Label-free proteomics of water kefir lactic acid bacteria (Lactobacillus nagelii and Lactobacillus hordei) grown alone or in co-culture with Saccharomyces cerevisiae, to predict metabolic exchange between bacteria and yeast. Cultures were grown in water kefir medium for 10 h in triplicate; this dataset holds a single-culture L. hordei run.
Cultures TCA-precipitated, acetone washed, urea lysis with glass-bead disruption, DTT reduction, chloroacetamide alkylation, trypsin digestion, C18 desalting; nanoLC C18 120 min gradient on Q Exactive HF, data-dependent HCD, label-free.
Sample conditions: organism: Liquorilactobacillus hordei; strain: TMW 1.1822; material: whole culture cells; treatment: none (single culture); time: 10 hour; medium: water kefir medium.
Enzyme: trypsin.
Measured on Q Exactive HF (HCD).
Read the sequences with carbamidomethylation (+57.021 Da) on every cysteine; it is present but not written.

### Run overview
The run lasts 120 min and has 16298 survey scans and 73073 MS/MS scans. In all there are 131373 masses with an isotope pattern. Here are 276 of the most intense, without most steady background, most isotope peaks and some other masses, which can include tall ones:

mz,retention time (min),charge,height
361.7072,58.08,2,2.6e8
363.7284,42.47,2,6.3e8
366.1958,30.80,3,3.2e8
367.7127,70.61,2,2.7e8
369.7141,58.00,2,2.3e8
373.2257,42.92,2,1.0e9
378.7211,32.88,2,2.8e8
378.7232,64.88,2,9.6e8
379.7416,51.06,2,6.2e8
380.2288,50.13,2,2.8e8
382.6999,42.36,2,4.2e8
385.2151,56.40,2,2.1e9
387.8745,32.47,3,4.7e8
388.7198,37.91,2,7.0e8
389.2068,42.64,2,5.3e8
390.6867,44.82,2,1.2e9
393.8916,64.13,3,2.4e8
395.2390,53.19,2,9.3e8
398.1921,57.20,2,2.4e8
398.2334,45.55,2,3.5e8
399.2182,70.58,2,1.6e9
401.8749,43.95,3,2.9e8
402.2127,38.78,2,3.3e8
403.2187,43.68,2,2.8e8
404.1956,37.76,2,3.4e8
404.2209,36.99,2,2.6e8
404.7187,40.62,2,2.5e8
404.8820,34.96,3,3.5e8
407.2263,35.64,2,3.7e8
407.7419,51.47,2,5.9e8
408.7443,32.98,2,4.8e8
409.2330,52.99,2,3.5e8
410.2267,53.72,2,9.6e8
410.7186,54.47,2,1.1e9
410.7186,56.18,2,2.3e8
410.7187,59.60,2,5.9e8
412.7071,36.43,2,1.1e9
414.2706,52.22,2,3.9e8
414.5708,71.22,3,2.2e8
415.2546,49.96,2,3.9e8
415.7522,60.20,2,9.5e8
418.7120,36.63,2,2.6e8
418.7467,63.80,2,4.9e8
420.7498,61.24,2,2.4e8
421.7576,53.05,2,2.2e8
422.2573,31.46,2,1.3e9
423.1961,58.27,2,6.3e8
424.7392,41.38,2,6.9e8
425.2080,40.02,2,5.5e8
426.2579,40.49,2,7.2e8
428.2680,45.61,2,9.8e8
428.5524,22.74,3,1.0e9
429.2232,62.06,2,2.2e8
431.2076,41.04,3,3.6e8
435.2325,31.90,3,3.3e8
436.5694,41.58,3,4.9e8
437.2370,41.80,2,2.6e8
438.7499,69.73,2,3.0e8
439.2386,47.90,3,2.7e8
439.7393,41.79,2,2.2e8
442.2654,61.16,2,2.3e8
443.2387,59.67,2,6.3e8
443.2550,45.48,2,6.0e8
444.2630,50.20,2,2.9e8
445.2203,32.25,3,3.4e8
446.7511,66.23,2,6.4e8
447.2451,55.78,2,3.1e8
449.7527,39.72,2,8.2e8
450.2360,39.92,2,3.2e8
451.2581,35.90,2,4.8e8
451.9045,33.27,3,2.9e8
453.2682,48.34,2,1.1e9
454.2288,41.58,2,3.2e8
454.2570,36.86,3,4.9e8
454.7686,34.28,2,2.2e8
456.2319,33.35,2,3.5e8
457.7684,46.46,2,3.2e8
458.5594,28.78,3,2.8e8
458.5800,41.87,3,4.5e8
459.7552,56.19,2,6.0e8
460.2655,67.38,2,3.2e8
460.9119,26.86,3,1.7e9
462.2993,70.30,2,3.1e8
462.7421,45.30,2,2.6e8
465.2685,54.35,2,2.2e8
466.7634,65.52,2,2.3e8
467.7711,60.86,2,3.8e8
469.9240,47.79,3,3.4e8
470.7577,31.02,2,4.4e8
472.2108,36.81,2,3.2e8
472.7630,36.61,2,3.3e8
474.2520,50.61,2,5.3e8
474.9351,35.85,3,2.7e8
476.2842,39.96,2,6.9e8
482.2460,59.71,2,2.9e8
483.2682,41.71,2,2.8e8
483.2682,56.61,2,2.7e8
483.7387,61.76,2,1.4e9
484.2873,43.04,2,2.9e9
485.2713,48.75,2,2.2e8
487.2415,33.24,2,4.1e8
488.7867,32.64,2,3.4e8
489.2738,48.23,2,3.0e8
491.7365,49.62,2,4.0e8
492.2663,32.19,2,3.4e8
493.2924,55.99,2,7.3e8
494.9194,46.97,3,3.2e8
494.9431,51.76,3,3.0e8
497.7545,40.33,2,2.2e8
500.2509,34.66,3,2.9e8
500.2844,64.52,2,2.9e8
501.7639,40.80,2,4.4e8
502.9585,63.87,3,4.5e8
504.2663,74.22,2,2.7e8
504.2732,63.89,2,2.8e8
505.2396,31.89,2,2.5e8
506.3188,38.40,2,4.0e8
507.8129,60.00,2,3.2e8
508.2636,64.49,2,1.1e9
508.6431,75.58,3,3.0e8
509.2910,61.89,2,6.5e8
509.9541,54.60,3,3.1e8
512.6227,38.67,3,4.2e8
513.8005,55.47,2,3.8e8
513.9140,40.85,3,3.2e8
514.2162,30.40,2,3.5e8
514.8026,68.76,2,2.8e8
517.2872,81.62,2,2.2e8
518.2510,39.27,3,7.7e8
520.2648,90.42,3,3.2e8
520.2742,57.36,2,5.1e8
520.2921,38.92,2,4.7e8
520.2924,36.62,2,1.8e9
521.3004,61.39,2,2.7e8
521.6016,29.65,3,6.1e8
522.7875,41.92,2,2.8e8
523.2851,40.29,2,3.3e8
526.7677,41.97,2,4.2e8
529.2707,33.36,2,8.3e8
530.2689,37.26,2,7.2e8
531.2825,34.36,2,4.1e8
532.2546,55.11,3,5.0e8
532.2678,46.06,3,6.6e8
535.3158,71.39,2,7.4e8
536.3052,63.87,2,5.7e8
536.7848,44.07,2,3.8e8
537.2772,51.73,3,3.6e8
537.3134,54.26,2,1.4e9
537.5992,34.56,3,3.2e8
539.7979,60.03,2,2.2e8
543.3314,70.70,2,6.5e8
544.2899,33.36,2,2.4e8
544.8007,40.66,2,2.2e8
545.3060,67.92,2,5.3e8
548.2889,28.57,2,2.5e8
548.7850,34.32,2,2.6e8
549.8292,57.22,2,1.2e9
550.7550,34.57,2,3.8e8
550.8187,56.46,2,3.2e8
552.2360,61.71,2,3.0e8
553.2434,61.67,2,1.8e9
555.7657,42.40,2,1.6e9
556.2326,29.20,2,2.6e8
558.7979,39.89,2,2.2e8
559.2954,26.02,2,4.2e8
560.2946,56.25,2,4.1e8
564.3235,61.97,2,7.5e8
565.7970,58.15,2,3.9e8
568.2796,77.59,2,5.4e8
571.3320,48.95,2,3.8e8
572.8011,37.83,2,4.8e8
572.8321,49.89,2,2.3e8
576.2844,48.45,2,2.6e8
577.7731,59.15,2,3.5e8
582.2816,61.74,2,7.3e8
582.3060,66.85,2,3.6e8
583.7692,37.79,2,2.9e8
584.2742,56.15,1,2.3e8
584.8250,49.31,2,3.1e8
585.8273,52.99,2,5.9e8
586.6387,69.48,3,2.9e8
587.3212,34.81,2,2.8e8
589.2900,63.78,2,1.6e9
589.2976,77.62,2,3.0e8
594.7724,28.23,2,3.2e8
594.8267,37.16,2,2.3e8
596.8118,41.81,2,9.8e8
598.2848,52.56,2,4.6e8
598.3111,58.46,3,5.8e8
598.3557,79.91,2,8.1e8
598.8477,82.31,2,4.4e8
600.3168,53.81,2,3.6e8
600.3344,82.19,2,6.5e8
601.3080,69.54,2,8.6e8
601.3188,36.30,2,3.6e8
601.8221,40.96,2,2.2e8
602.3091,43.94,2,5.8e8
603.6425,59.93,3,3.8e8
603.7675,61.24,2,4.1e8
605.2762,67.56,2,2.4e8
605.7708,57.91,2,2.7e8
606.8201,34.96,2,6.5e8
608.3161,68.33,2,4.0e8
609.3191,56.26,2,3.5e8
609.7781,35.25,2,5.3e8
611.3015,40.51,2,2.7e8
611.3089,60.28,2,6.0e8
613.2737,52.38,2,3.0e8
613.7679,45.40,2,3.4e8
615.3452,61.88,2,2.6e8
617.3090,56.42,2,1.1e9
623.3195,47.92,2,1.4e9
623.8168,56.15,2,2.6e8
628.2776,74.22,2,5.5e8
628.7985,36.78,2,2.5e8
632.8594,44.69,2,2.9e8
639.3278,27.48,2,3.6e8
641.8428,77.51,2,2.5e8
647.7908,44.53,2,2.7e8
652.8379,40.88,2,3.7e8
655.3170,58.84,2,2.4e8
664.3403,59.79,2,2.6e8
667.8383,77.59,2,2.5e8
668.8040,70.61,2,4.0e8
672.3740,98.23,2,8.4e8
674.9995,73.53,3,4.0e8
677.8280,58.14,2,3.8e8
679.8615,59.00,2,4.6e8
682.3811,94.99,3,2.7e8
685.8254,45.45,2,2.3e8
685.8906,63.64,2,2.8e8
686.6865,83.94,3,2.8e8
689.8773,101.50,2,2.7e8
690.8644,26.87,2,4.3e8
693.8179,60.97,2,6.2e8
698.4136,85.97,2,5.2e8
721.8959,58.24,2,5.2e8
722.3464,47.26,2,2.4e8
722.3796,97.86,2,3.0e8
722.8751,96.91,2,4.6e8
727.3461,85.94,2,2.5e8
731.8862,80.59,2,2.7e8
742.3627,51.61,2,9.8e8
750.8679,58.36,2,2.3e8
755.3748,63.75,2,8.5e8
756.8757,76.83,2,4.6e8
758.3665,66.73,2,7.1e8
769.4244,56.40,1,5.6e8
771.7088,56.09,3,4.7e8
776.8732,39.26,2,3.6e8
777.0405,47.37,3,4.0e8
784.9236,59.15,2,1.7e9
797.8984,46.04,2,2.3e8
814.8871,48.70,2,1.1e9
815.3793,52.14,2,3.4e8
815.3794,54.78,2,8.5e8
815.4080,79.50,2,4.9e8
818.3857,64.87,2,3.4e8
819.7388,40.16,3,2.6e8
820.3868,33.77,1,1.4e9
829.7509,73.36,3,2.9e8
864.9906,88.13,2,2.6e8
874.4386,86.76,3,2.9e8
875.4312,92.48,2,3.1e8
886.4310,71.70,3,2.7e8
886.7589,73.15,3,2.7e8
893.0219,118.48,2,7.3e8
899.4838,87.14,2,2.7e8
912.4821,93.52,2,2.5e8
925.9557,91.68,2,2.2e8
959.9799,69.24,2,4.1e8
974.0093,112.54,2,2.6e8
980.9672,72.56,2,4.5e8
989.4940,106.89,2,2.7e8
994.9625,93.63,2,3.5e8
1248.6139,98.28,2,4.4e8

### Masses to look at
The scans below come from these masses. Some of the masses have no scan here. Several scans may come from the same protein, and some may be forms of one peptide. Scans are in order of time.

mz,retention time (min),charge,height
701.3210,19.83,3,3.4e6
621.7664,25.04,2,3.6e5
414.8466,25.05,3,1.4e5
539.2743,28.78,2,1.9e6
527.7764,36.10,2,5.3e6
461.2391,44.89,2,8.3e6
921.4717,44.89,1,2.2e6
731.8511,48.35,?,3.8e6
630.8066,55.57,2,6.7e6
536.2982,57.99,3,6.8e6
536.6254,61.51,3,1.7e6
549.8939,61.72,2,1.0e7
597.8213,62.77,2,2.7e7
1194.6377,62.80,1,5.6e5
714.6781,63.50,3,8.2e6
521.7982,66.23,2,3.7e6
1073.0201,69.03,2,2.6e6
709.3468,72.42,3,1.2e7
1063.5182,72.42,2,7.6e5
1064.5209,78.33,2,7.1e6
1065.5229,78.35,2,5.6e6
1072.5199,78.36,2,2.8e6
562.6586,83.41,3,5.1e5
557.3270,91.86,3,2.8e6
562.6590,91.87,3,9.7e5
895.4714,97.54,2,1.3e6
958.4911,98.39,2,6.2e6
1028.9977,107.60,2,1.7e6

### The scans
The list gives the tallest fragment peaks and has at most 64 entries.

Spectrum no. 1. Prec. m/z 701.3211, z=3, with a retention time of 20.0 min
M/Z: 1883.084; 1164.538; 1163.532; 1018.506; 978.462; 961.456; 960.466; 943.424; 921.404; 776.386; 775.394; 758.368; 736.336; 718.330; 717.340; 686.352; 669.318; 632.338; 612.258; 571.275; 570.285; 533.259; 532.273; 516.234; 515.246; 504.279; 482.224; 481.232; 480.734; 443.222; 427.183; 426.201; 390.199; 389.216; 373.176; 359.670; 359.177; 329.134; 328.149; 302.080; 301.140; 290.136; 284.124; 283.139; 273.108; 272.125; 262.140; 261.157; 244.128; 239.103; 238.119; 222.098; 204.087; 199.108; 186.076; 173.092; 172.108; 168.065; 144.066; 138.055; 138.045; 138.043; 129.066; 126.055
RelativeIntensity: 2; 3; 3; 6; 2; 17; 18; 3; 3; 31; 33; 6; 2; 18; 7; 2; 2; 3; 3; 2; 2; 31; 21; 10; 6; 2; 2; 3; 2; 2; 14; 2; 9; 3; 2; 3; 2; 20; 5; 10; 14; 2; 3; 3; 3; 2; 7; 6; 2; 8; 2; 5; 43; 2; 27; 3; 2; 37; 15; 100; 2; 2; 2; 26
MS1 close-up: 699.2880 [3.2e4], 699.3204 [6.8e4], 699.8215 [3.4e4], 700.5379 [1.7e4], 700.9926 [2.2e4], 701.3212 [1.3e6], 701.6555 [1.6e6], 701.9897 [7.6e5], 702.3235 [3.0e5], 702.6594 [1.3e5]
ID: no confident match

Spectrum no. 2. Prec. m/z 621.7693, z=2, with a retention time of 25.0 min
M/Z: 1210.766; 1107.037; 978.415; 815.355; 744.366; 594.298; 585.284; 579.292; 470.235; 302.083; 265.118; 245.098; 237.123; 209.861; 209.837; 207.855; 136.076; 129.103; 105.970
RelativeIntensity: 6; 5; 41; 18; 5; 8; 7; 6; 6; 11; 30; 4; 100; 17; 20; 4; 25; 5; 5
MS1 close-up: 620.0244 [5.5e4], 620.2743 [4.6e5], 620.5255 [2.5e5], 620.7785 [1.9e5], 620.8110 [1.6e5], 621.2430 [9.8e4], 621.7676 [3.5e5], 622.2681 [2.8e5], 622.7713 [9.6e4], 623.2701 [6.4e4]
ID: TYYTEDGHEK (good, 90%)
Source protein: UDP-N-acetylglucosamine--peptide N-acetylglucosaminyltransferase stabilizing protein GtfB (gtfB, A0A3S6QT94, Liquorilactobacillus hordei)
Identified fragments: [(129.10, "y1-H2O"), (136.08, "immonium Y"), (237.12, "a2"), (265.12, "b2"), (470.24, "y4"), (815.36, "y7"), (978.42, "y8")]

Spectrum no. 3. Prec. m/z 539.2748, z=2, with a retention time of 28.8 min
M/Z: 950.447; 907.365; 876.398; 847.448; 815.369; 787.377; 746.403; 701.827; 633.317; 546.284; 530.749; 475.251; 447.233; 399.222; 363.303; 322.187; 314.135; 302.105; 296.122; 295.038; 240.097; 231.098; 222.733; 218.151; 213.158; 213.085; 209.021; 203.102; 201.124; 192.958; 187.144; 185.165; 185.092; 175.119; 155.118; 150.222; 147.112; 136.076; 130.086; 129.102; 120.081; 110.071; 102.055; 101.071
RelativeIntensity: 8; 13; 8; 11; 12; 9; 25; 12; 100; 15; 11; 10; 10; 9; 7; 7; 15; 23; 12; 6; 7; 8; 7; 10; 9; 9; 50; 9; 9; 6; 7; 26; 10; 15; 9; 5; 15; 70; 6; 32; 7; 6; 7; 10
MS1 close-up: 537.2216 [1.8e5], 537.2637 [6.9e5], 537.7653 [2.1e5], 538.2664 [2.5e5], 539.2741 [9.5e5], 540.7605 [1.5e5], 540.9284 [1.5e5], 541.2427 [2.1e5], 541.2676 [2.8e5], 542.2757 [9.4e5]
ID: TEITEESLR (speculative, 25%); or TETIEESLR (speculative, 10%)
Two adjacent residues could be the other way round.
Source protein: Fucose isomerase (BSQ49_05780, A0A3Q8C9I9, Liquorilactobacillus hordei), if the peptide is right
Identified fragments (best match): [(102.06, "immonium E"), (175.12, "y1"), (203.10, "a2"), (213.09, "b2-H2O"), (231.10, "b2"), (633.32, "y5"), (847.45, "y7")]

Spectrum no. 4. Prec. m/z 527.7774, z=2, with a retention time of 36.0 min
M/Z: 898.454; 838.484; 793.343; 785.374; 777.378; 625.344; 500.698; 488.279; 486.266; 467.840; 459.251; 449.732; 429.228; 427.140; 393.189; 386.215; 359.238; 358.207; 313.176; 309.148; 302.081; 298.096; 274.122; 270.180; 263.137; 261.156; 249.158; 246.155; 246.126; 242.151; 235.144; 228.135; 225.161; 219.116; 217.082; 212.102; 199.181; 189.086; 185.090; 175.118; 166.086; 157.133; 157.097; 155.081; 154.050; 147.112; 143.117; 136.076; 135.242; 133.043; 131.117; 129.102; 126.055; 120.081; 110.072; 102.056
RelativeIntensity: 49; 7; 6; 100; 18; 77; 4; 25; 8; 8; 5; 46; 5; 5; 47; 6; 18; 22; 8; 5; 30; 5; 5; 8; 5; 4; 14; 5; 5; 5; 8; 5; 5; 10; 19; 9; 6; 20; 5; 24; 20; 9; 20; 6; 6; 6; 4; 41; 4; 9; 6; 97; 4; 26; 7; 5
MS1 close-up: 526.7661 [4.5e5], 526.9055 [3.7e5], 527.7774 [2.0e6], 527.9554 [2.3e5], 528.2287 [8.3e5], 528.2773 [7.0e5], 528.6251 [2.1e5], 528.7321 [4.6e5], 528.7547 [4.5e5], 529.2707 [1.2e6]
ID: GVICHELAR (firm, 99%)
Source protein: Carbamoyl phosphate synthase small chain (carA, A0A3S6QNF9, Liquorilactobacillus hordei)
Identified fragments: [(102.06, "immonium E"), (110.07, "immonium H"), (129.10, "a2"), (133.04, "immonium C(cam)"), (157.10, "b2"), (175.12, "y1"), (246.13, "internal IC-CO"), (246.16, "y2"), (270.18, "b3"), (274.12, "internal IC"), (298.10, "internal CH"), (313.18, "y5++"), (359.24, "y3"), (393.19, "y6++"), (427.14, "internal CHE"), (449.73, "y7++"), (488.28, "y4"), (625.34, "y5"), (785.37, "y6"), (898.45, "y7")]

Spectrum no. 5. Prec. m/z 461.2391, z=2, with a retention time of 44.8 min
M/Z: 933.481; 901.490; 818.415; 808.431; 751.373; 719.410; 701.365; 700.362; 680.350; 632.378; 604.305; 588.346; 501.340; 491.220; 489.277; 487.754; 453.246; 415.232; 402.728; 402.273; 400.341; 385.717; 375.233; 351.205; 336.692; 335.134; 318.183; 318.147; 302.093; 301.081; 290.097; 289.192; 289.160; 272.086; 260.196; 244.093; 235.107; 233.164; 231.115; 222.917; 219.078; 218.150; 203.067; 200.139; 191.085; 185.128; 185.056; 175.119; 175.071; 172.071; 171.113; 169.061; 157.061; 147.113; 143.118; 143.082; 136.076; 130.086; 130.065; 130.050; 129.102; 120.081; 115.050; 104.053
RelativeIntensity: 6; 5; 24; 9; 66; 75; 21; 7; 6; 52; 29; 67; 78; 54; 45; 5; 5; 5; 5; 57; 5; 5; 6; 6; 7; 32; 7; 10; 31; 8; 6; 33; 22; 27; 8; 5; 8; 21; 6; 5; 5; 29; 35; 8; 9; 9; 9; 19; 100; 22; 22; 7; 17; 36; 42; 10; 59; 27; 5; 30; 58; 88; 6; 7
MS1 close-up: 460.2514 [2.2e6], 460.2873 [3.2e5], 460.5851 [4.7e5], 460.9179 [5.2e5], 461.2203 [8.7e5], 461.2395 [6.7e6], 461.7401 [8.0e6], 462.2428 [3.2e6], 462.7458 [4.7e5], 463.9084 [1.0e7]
ID: DSSMVLAAK (firm, 99%)
Source protein: Phosphate acyltransferase (plsX, A0A3Q8CCI9, Liquorilactobacillus hordei)
Identified fragments: [(104.05, "immonium M"), (129.10, "y1-H2O"), (130.09, "y1-NH3"), (147.11, "y1"), (175.07, "a2"), (185.06, "b2-H2O"), (200.14, "y2-H2O"), (203.07, "b2"), (218.15, "y2"), (272.09, "b3-H2O"), (289.19, "y3"), (290.10, "b3"), (318.15, "internal SMV"), (351.21, "y7-H2O++"), (402.27, "y4"), (501.34, "y5"), (632.38, "y6"), (719.41, "y7")]
Probably co-isolated: NGYVNLSR [z=2] - b2 172.07, y1 175.12, b3 335.13, y3 375.23, y4 489.28, y5 588.35, y7 808.43

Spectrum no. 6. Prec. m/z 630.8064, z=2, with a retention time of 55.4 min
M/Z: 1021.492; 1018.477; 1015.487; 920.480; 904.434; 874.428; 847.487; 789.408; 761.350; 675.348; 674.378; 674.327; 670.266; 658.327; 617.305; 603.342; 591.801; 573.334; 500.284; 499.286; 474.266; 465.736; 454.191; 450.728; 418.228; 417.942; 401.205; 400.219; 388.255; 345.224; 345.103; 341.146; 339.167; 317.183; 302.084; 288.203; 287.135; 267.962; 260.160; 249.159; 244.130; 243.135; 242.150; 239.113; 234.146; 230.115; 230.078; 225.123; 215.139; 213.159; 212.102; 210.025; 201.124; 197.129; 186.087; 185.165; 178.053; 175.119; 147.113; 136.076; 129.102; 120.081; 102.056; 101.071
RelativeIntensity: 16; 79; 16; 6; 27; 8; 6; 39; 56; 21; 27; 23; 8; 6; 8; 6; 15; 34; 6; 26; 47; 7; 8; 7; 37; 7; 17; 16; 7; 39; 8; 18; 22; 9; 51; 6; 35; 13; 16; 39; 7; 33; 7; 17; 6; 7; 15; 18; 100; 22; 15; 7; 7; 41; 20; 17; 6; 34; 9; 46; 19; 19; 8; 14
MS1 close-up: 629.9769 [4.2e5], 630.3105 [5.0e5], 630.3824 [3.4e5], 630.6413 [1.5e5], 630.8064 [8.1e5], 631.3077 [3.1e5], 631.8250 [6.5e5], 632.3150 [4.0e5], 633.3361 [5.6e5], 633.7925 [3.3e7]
ID: EINDDTVEGLR (firm, 99%)
Source protein: Carbamoyl phosphate synthase small chain (carA, A0A3S6QNF9, Liquorilactobacillus hordei)
Identified fragments: [(102.06, "a1"), (175.12, "y1"), (215.14, "a2"), (225.12, "b2-H2O"), (243.14, "b2"), (288.20, "y2"), (339.17, "b3-H2O"), (345.10, "internal NDD"), (345.22, "y3"), (454.19, "b4-H2O"), (474.27, "y4"), (573.33, "y5"), (670.27, "b6-H2O"), (674.38, "y6"), (789.41, "y7"), (904.43, "y8"), (1018.48, "y9")]

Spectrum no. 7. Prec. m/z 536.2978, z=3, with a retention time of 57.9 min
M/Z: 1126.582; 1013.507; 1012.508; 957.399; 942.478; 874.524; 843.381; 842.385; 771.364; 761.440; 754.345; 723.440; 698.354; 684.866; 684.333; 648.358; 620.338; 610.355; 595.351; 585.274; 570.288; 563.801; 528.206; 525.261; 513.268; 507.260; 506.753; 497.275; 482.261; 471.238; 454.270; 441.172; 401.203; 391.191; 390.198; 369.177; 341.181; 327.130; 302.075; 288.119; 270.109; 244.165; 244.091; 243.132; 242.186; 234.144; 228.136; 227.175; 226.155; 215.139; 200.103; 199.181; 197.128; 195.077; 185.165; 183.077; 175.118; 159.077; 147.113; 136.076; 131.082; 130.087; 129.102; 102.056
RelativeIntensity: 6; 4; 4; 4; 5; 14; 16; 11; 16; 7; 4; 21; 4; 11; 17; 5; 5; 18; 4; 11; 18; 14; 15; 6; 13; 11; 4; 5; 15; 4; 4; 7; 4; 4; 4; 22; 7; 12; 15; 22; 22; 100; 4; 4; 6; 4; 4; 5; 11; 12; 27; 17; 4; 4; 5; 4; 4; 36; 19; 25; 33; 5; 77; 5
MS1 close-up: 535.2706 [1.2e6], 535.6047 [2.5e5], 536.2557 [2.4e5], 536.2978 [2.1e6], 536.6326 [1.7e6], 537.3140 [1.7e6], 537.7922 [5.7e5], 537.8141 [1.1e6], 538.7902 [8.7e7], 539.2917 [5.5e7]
ID: LKPDGVLLSNGPGDPK (firm, 99%)
Source protein: Carbamoyl phosphate synthase small chain (carA, A0A3S6QNF9, Liquorilactobacillus hordei)
Identified fragments: [(129.10, "y1-H2O"), (130.09, "y1-NH3"), (147.11, "y1"), (226.16, "y2-H2O"), (242.19, "b2"), (244.17, "y2"), (270.11, "internal PDG"), (327.13, "internal GPGD"), (341.18, "y3-H2O"), (369.18, "internal PDGV"), (454.27, "b4"), (482.26, "internal PDGVL"), (513.27, "y5"), (570.29, "y6"), (610.36, "b6"), (684.33, "y7"), (723.44, "b7"), (771.36, "y8")]

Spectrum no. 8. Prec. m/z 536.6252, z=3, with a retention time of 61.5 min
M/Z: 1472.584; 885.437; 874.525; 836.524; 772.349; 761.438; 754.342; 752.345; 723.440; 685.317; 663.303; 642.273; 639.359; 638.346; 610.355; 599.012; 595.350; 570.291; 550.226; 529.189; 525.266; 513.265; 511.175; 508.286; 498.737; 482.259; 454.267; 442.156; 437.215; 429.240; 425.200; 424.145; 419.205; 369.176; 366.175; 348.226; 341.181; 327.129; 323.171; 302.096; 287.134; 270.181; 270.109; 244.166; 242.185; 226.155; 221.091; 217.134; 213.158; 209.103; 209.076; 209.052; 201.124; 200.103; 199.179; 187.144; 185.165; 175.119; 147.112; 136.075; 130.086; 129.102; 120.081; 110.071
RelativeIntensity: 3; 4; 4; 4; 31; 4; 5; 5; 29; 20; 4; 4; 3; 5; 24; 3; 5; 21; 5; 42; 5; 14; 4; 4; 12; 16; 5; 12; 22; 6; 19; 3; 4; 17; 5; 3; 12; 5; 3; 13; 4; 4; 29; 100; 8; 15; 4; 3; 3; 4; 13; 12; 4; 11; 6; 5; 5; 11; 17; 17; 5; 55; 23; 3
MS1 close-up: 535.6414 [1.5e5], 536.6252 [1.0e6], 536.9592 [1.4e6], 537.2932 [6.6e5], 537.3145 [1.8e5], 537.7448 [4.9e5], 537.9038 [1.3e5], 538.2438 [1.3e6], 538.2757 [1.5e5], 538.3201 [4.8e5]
Compared with scan 7, this peptide measures about 0.98 Da heavier. Recurring here: that scan's b2, b4, b6, b7, y1, y2, y5 and y6. Moved by the same mass: that scan's y7 to 685.32, y8 to 772.35.
ID: LKPDGVLLSN[Deamidated]GPGDPK (firm, 99%)
Source protein: Carbamoyl phosphate synthase small chain (carA, A0A3S6QNF9, Liquorilactobacillus hordei)
Identified fragments: [(129.10, "y1-H2O"), (130.09, "y1-NH3"), (147.11, "y1"), (226.16, "y2-H2O"), (242.19, "b2"), (244.17, "y2"), (270.11, "internal PDG"), (270.18, "internal GVL"), (327.13, "internal N[Deamidated]GPG"), (341.18, "y3-H2O"), (369.18, "internal PDGV"), (454.27, "b4"), (482.26, "internal PDGVL"), (513.27, "y5"), (570.29, "y6"), (610.36, "b6"), (685.32, "y7"), (723.44, "b7"), (754.34, "y8-H2O"), (772.35, "y8"), (836.52, "b8"), (885.44, "y9")]

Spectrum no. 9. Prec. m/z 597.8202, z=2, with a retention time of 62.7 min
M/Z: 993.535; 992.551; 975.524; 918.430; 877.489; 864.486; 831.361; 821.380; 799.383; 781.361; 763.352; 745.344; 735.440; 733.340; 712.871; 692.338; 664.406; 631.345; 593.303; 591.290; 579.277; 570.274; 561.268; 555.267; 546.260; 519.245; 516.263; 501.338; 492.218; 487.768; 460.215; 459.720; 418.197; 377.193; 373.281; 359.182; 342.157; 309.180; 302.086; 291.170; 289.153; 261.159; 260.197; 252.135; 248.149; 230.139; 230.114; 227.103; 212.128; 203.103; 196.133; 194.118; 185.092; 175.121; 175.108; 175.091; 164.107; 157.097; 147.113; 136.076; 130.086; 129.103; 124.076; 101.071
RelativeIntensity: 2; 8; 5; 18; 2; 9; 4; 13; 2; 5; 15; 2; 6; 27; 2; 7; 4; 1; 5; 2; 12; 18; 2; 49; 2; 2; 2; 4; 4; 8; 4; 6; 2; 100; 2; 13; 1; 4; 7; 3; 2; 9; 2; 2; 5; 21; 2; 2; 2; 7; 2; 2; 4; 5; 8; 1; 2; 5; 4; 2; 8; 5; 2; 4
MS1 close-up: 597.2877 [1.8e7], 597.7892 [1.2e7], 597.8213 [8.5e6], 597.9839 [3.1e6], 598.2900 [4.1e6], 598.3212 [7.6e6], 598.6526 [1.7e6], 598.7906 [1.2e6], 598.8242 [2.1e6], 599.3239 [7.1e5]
ID: TTQEAYQLLK (firm, 99%)
Source protein: Phosphate acyltransferase (plsX, A0A3Q8CCI9, Liquorilactobacillus hordei)
Identified fragments: [(101.07, "immonium Q"), (129.10, "y1-H2O"), (130.09, "y1-NH3"), (136.08, "immonium Y"), (147.11, "y1"), (175.11, "a2"), (185.09, "b2-H2O"), (203.10, "b2"), (260.20, "y2"), (373.28, "y3"), (487.77, "y8-H2O++"), (501.34, "y4"), (664.41, "y5"), (735.44, "y6"), (864.49, "y7"), (918.43, "b8-NH3"), (975.52, "y8-NH3"), (992.55, "y8")]

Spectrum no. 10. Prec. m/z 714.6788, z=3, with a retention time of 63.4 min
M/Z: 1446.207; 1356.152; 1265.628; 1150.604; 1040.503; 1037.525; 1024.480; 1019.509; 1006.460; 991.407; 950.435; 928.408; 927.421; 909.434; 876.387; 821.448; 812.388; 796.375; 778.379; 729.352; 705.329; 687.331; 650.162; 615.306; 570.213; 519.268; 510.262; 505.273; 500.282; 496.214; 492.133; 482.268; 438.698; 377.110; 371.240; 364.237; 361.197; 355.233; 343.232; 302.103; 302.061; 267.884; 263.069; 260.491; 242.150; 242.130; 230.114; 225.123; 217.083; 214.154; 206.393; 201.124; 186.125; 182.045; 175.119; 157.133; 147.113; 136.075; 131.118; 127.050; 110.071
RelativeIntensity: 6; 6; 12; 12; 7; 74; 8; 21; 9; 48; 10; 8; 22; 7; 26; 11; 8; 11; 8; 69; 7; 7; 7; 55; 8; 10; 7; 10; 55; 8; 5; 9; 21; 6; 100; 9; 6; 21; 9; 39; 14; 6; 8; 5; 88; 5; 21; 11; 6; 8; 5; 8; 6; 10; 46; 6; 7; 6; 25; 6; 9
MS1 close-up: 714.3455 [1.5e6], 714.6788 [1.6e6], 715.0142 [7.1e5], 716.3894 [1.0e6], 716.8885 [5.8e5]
ID: IQIIHTDSEIDM[Oxidation]NDEPVR as its M+1 isotope (firm, 99%)
Source protein: Phosphate acyltransferase (plsX, A0A3Q8CCI9, Liquorilactobacillus hordei)
Identified fragments: [(110.07, "immonium H"), (175.12, "y1"), (186.13, "y3++"), (214.15, "a2"), (217.08, "internal TD"), (225.12, "b2-NH3"), (242.13, "y4-NH3++"), (242.15, "b2"), (263.07, "internal DM[Oxidation]"), (355.23, "b3"), (364.24, "internal IIH"), (371.24, "y3"), (377.11, "internal DM[Oxidation]N"), (438.70, "y7++"), (482.27, "y4-H2O"), (496.21, "y8++"), (500.28, "y4"), (510.26, "b9-H2O++"), (519.27, "b9++"), (615.31, "y5"), (729.35, "y6"), (812.39, "y7-CH4SO"), (821.45, "b7"), (876.39, "y7"), (927.42, "y8-CH4SO"), (950.44, "y16++"), (991.41, "y8"), (1019.51, "b9-H2O"), (1037.53, "b9"), (1040.50, "y9-CH4SO"), (1150.60, "b10"), (1265.63, "b11")]

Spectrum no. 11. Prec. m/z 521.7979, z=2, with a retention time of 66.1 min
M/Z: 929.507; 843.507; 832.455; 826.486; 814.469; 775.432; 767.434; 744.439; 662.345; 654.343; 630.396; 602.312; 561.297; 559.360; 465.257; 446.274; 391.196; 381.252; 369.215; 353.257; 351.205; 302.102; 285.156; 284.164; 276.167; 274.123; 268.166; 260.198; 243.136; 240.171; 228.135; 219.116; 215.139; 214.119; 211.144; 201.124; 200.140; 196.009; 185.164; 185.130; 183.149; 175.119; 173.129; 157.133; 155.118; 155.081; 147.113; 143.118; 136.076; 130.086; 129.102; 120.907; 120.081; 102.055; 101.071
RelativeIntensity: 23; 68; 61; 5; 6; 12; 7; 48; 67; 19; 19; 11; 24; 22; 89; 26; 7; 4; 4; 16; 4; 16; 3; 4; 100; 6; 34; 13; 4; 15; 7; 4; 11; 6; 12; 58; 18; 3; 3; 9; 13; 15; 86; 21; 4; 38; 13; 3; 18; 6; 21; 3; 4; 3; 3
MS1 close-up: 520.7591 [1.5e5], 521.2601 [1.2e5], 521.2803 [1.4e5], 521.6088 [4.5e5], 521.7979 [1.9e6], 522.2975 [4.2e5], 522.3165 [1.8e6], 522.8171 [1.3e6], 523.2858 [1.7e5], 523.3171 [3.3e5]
ID: IPGITGIDTR (firm, 99%)
Source protein: Carbamoyl phosphate synthase small chain (carA, A0A3S6QNF9, Liquorilactobacillus hordei)
Identified fragments: [(155.08, "internal PG"), (175.12, "y1"), (183.15, "a2"), (211.14, "b2"), (215.14, "internal IT"), (240.17, "a3"), (268.17, "b3"), (276.17, "y2"), (353.26, "a4"), (369.22, "internal PGIT"), (381.25, "b4"), (391.20, "y3"), (465.26, "y9++"), (561.30, "y5"), (662.35, "y6"), (767.43, "b8"), (775.43, "y7"), (832.46, "y8"), (929.51, "y9")]

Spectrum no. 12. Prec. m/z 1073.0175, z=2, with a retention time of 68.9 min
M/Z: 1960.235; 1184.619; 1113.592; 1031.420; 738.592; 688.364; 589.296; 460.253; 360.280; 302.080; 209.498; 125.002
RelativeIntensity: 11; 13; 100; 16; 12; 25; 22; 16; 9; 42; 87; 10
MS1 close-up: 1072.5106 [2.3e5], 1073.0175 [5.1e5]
ID: IAVDAM[Oxidation]GGDNAPQTVVEGVER as its M+1 isotope (good, 85%)
Source protein: Phosphate acyltransferase (plsX, A0A3Q8CCI9, Liquorilactobacillus hordei)
Identified fragments: [(460.25, "y4"), (589.30, "y5"), (688.36, "y6"), (1113.59, "y10"), (1184.62, "y11")]

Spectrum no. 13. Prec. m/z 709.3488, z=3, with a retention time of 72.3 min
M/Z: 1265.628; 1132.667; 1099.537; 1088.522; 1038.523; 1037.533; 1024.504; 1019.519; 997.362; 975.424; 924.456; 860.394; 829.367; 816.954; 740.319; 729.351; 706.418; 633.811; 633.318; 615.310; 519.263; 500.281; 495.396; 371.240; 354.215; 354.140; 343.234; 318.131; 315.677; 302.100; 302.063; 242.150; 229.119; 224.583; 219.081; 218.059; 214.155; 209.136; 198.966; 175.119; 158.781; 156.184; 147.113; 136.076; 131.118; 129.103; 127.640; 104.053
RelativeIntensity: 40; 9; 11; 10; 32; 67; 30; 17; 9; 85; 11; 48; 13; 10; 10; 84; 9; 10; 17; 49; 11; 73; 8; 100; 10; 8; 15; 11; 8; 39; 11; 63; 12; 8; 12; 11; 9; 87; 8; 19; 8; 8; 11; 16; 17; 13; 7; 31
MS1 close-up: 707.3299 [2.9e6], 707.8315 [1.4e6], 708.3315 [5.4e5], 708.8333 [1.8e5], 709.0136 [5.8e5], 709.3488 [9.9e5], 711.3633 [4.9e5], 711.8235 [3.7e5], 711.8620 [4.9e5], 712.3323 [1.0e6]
ID: IQIIHTDSEIDMNDEPVR as its M+1 isotope (firm, 99%)
Source protein: Phosphate acyltransferase (plsX, A0A3Q8CCI9, Liquorilactobacillus hordei)
Identified fragments: [(104.05, "immonium M"), (175.12, "y1"), (214.16, "a2"), (229.12, "internal ID"), (242.15, "b2"), (354.14, "internal HTD"), (354.22, "y3-NH3"), (371.24, "y3"), (500.28, "y4"), (519.26, "b9++"), (615.31, "y5"), (633.32, "b11++"), (706.42, "b6"), (729.35, "y6"), (829.37, "y14++"), (860.39, "y7"), (975.42, "y8"), (1019.52, "b9-H2O"), (1037.53, "b9"), (1088.52, "y9"), (1265.63, "b11")]

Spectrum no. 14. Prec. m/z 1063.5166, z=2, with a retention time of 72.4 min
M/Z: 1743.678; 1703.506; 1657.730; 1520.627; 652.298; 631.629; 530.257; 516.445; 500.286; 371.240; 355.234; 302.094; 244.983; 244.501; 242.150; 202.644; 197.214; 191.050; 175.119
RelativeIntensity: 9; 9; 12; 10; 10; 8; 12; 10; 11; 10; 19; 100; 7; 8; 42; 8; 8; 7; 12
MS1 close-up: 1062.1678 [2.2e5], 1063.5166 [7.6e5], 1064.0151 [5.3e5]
ID: IQIIHTDSEIDMNDEPVR as its M+1 isotope (good, 90%)
Source protein: Phosphate acyltransferase (plsX, A0A3Q8CCI9, Liquorilactobacillus hordei)
Identified fragments: [(175.12, "y1"), (242.15, "b2"), (355.23, "b3"), (371.24, "y3"), (500.29, "y4"), (1520.63, "y13"), (1657.73, "y14")]

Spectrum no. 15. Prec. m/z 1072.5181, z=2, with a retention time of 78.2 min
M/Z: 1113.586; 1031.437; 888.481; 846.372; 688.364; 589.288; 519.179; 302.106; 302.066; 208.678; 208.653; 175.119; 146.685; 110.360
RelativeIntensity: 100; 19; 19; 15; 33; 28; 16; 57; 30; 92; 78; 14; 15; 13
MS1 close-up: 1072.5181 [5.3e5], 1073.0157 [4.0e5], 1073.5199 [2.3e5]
ID: IAVDAM[Oxidation]GGDNAPQTVVEGVER (good, 90%)
Source protein: Phosphate acyltransferase (plsX, A0A3Q8CCI9, Liquorilactobacillus hordei)
Identified fragments: [(175.12, "y1"), (589.29, "y5"), (688.36, "y6"), (846.37, "b9"), (888.48, "y8"), (1031.44, "b11"), (1113.59, "y10")]

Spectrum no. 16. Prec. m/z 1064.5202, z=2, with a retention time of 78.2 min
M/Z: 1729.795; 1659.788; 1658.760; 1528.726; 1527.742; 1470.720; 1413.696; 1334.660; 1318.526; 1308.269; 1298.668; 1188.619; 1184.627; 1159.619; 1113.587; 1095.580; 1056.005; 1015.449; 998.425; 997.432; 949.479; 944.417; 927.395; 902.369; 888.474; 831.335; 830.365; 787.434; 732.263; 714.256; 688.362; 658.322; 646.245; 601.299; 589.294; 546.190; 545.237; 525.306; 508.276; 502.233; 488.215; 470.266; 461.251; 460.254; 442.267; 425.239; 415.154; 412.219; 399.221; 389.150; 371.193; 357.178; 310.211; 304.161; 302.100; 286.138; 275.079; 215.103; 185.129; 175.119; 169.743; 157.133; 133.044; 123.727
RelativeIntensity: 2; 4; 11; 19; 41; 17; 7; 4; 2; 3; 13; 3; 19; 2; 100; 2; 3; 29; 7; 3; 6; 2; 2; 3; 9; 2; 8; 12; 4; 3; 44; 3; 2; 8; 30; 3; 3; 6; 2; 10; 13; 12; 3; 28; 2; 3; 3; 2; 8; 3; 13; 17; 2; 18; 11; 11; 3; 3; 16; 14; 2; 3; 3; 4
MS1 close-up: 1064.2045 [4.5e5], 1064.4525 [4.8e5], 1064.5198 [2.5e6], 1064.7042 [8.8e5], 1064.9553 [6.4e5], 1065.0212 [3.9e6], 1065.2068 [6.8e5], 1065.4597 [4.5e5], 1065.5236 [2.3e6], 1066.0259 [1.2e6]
Relative to scan 15, this peptide measures about 16.00 Da lighter. The peaks in common include that scan's y1, y5, y6, y8 and y10. Moved by the same mass: that scan's b9 to 830.37, b11 to 1015.45.
ID: IAVDAMGGDNAPQTVVEGVER (firm, 99%)
Source protein: Phosphate acyltransferase (plsX, A0A3Q8CCI9, Liquorilactobacillus hordei)
Identified fragments: [(157.13, "a2"), (175.12, "y1"), (185.13, "b2"), (215.10, "internal VD"), (286.14, "internal AVD"), (304.16, "y2"), (357.18, "internal AVDA"), (399.22, "b4"), (442.27, "a5"), (460.25, "y4"), (470.27, "b5"), (525.31, "internal PQTVV"), (589.29, "y5"), (601.30, "b6"), (658.32, "b7"), (688.36, "y6"), (787.43, "y7"), (830.37, "b9"), (888.47, "y8"), (927.40, "b10-NH3"), (944.42, "b10"), (997.43, "b11-H2O"), (998.43, "b11-NH3"), (1015.45, "b11"), (1056.01, "parent-NH3++"), (1095.58, "y10-H2O"), (1113.59, "y10"), (1184.63, "y11"), (1298.67, "y12"), (1413.70, "y13"), (1470.72, "y14"), (1527.74, "y15"), (1658.76, "y16"), (1729.80, "y17")]

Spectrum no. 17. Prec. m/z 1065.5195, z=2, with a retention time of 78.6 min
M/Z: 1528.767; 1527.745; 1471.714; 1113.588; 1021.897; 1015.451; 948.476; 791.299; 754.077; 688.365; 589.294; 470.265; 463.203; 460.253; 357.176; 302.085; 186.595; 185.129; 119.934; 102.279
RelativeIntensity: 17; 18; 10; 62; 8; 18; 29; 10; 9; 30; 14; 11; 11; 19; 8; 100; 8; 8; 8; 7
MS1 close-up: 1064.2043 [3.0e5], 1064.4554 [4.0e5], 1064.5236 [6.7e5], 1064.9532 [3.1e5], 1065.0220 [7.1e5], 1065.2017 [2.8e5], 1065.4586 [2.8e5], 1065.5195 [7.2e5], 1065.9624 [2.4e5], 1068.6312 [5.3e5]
ID: IAVDAMGGDNAPQTVVEGVER as its M+2 isotope (good, 90%)
Source protein: Phosphate acyltransferase (plsX, A0A3Q8CCI9, Liquorilactobacillus hordei)
Identified fragments: [(185.13, "b2"), (357.18, "internal AVDA"), (460.25, "y4"), (470.27, "b5"), (589.29, "y5"), (688.37, "y6"), (1015.45, "b11"), (1113.59, "y10"), (1527.75, "y15")]

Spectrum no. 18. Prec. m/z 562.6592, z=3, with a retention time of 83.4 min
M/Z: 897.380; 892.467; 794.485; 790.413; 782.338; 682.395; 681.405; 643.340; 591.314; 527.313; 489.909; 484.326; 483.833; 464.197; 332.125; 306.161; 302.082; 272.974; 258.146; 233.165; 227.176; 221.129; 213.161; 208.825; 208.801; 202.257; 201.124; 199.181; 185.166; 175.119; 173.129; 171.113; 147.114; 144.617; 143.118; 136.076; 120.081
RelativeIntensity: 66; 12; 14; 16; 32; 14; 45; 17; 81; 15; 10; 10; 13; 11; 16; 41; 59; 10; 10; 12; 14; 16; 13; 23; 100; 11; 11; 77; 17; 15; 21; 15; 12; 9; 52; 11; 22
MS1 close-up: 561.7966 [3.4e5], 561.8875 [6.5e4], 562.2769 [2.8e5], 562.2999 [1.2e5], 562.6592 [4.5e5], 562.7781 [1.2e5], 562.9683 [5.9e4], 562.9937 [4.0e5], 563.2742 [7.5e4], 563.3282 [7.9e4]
ID: GISRPGLLSTLPM[Oxidation]ISK (good, 90%)
Source protein: Phosphate acyltransferase (plsX, A0A3Q8CCI9, Liquorilactobacillus hordei)
Identified fragments: [(143.12, "a2"), (147.11, "y1"), (171.11, "b2"), (258.15, "b3"), (591.31, "y5"), (681.41, "b7"), (794.49, "b8"), (892.47, "y8")]

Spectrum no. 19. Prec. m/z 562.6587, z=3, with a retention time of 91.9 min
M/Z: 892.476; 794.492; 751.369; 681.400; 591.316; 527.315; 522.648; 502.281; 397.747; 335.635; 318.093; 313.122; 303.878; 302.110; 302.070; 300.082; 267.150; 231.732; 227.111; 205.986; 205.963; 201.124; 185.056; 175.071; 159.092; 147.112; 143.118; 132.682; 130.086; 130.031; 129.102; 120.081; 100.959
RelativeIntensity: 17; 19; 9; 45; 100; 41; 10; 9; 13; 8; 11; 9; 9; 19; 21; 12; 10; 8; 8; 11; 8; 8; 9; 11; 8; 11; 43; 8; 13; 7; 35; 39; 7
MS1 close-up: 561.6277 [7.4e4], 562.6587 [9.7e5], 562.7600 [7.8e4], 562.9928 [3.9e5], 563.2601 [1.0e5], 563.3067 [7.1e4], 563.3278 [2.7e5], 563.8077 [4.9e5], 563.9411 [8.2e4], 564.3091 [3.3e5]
Same precursor as scan 18, but 8 min later. Recurring here: scan 18's b7, b8, y1, y5 and y8.
ID: GISRPGLLSTLPM[Oxidation]ISK (good, 90%)
Source protein: Phosphate acyltransferase (plsX, A0A3Q8CCI9, Liquorilactobacillus hordei)
Identified fragments: [(129.10, "y1-H2O"), (130.09, "y1-NH3"), (143.12, "a2"), (147.11, "y1"), (201.12, "internal IS"), (397.75, "b8++"), (527.32, "y5-CH4SO"), (591.32, "y5"), (681.40, "b7"), (794.49, "b8"), (892.48, "y8")]

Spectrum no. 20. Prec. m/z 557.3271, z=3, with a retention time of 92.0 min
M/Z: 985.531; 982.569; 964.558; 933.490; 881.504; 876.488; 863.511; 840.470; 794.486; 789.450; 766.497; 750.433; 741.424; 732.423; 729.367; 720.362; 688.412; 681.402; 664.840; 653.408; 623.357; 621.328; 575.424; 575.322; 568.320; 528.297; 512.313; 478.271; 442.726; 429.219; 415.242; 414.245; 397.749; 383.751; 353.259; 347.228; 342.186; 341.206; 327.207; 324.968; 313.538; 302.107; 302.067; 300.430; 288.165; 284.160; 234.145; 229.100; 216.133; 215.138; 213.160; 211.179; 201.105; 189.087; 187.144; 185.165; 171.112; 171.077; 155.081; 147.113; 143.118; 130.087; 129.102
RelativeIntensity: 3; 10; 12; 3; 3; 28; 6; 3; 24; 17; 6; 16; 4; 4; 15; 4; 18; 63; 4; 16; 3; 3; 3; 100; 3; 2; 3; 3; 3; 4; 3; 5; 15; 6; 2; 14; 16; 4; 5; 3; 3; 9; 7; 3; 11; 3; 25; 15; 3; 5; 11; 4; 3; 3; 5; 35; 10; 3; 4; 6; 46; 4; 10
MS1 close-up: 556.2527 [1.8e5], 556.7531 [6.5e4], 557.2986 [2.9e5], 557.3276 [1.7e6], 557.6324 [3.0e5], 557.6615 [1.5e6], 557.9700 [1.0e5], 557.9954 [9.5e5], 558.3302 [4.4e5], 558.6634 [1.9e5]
Compared with scan 19, the neutral mass is about 15.99 Da lighter. Shared peaks include that scan's b7, b8, b8++ and y1. Moved by the same mass: that scan's y5 to 575.32, y8 to 876.49.
ID: GISRPGLLSTLPMISK (firm, 99%)
Source protein: Phosphate acyltransferase (plsX, A0A3Q8CCI9, Liquorilactobacillus hordei)
Identified fragments: [(129.10, "y1-H2O"), (130.09, "y1-NH3"), (143.12, "a2"), (147.11, "y1"), (155.08, "internal PG"), (171.08, "internal ST-H2O"), (171.11, "b2"), (187.14, "internal TL-CO"), (189.09, "internal ST"), (201.11, "internal PM-CO"), (215.14, "internal TL"), (216.13, "y2-H2O"), (229.10, "internal PM"), (234.15, "y2"), (288.17, "y5++"), (341.21, "b7++"), (342.19, "internal LPM"), (347.23, "y3"), (397.75, "b8++"), (414.25, "b4"), (429.22, "internal PMIS"), (478.27, "y4"), (568.32, "b6"), (575.32, "y5"), (653.41, "a7"), (681.40, "b7"), (688.41, "y6"), (741.42, "y14-H2O++"), (750.43, "y14++"), (766.50, "a8"), (789.45, "y7"), (794.49, "b8"), (863.51, "b9-H2O"), (876.49, "y8"), (964.56, "b10-H2O"), (982.57, "b10")]

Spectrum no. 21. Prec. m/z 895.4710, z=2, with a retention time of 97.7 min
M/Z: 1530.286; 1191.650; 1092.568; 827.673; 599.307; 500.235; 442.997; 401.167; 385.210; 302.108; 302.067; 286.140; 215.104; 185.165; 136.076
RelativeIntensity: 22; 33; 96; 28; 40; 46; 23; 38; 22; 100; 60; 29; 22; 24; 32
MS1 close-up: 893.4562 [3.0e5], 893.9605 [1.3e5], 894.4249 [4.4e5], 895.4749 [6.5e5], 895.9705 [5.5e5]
ID: DVADVVVADGFTGNAVLK (good, 90%)
Source protein: Phosphate acyltransferase (plsX, A0A3Q8CCI9, Liquorilactobacillus hordei)
Identified fragments: [(215.10, "b2"), (286.14, "b3"), (385.21, "internal VADV"), (401.17, "b4"), (500.24, "b5"), (599.31, "b6"), (1092.57, "y11"), (1191.65, "y12")]

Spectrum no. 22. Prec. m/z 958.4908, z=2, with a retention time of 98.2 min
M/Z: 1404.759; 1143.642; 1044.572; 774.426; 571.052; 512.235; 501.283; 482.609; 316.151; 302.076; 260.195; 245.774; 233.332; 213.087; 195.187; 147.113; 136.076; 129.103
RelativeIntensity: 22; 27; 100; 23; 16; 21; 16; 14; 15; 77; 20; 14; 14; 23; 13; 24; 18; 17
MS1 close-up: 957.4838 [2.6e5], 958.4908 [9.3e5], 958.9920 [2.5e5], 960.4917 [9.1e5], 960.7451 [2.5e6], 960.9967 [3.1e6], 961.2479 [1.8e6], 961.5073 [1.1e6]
ID: ADPDLNFVGNVESNAILK (good, 90%)
Source protein: Phosphate acyltransferase (plsX, A0A3Q8CCI9, Liquorilactobacillus hordei)
Identified fragments: [(129.10, "y1-H2O"), (147.11, "y1"), (213.09, "internal DP"), (260.20, "y2"), (316.15, "internal VES"), (512.24, "b5"), (774.43, "y7"), (1044.57, "y10"), (1143.64, "y11"), (1404.76, "y13")]

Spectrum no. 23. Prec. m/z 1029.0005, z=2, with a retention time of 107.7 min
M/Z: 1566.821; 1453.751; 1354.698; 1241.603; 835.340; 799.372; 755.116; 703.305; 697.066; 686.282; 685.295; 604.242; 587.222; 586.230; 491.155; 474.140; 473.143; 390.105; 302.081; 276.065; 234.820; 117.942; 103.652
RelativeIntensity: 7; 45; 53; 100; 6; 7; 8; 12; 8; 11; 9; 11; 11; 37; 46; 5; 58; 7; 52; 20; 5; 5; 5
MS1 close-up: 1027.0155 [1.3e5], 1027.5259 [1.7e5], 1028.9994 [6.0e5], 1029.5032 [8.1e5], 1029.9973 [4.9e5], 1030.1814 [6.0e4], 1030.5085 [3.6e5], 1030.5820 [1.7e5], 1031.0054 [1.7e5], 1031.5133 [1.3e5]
ID: DCNTIVLPYSATAEDIFK (good, 90%)
Source protein: Carbamoyl phosphate synthase small chain (carA, A0A3S6QNF9, Liquorilactobacillus hordei)
Identified fragments: [(276.07, "b2"), (390.11, "b3"), (473.14, "b4-H2O"), (491.16, "b4"), (586.23, "b5-H2O"), (587.22, "b5-NH3"), (604.24, "b5"), (685.30, "b6-H2O"), (686.28, "b6-NH3"), (703.31, "b6"), (799.37, "b7-NH3"), (1241.60, "y11"), (1354.70, "y12"), (1453.75, "y13"), (1566.82, "y14")]

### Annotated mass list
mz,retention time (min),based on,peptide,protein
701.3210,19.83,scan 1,unassigned,-
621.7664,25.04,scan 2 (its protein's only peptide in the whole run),TYYTEDGHEK,gtfB (rests on one peptide)
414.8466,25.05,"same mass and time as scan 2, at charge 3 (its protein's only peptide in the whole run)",TYYTEDGHEK,gtfB (rests on one peptide)
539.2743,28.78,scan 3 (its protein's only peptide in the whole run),TEITEESLR (only a guess),"Fucose isomerase (A0A3Q8C9I9), if the peptide is right (rests on one peptide)"
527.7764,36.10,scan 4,GVICHELAR,carA
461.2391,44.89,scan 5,DSSMVLAAK,plsX
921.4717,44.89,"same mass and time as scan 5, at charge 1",DSSMVLAAK,plsX
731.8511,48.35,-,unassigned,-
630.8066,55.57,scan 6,EINDDTVEGLR,carA
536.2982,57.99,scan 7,LKPDGVLLSNGPGDPK,carA
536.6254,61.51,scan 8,LKPDGVLLSN[Deamidated]GPGDPK,carA
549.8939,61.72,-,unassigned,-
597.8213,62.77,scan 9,TTQEAYQLLK,plsX
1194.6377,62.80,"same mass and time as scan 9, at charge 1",TTQEAYQLLK,plsX
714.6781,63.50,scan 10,IQIIHTDSEIDM[Oxidation]NDEPVR as its M+1 isotope,plsX
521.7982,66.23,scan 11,IPGITGIDTR,carA
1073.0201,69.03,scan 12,IAVDAM[Oxidation]GGDNAPQTVVEGVER as its M+1 isotope,plsX
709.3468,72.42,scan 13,IQIIHTDSEIDMNDEPVR as its M+1 isotope,plsX
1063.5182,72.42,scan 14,IQIIHTDSEIDMNDEPVR as its M+1 isotope,plsX
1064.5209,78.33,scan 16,IAVDAMGGDNAPQTVVEGVER,plsX
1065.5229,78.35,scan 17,IAVDAMGGDNAPQTVVEGVER as its M+2 isotope,plsX
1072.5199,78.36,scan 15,IAVDAM[Oxidation]GGDNAPQTVVEGVER,plsX
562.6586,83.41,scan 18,GISRPGLLSTLPM[Oxidation]ISK,plsX
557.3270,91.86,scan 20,GISRPGLLSTLPMISK,plsX
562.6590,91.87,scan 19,GISRPGLLSTLPM[Oxidation]ISK,plsX
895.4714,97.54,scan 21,DVADVVVADGFTGNAVLK,plsX
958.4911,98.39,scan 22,ADPDLNFVGNVESNAILK,plsX
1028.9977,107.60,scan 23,DCNTIVLPYSATAEDIFK,carA

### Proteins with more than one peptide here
- Scans 4, 6, 7, 8, 11 and 23: 5 peptides of Carbamoyl phosphate synthase small chain (carA, A0A3S6QNF9, Liquorilactobacillus hordei). These scans cover residues 77-85, 105-114, 191-224 and 309-319 of its 361 residues.
- Scans 5, 9, 10, 12, 13, 14, 15, 16, 17, 18, 19, 20, 21 and 22: 7 peptides of Phosphate acyltransferase (plsX, A0A3Q8CCI9, Liquorilactobacillus hordei). These scans cover residues 3-23, 52-69, 76-84, 116-131 and 189-234 of its 340 residues.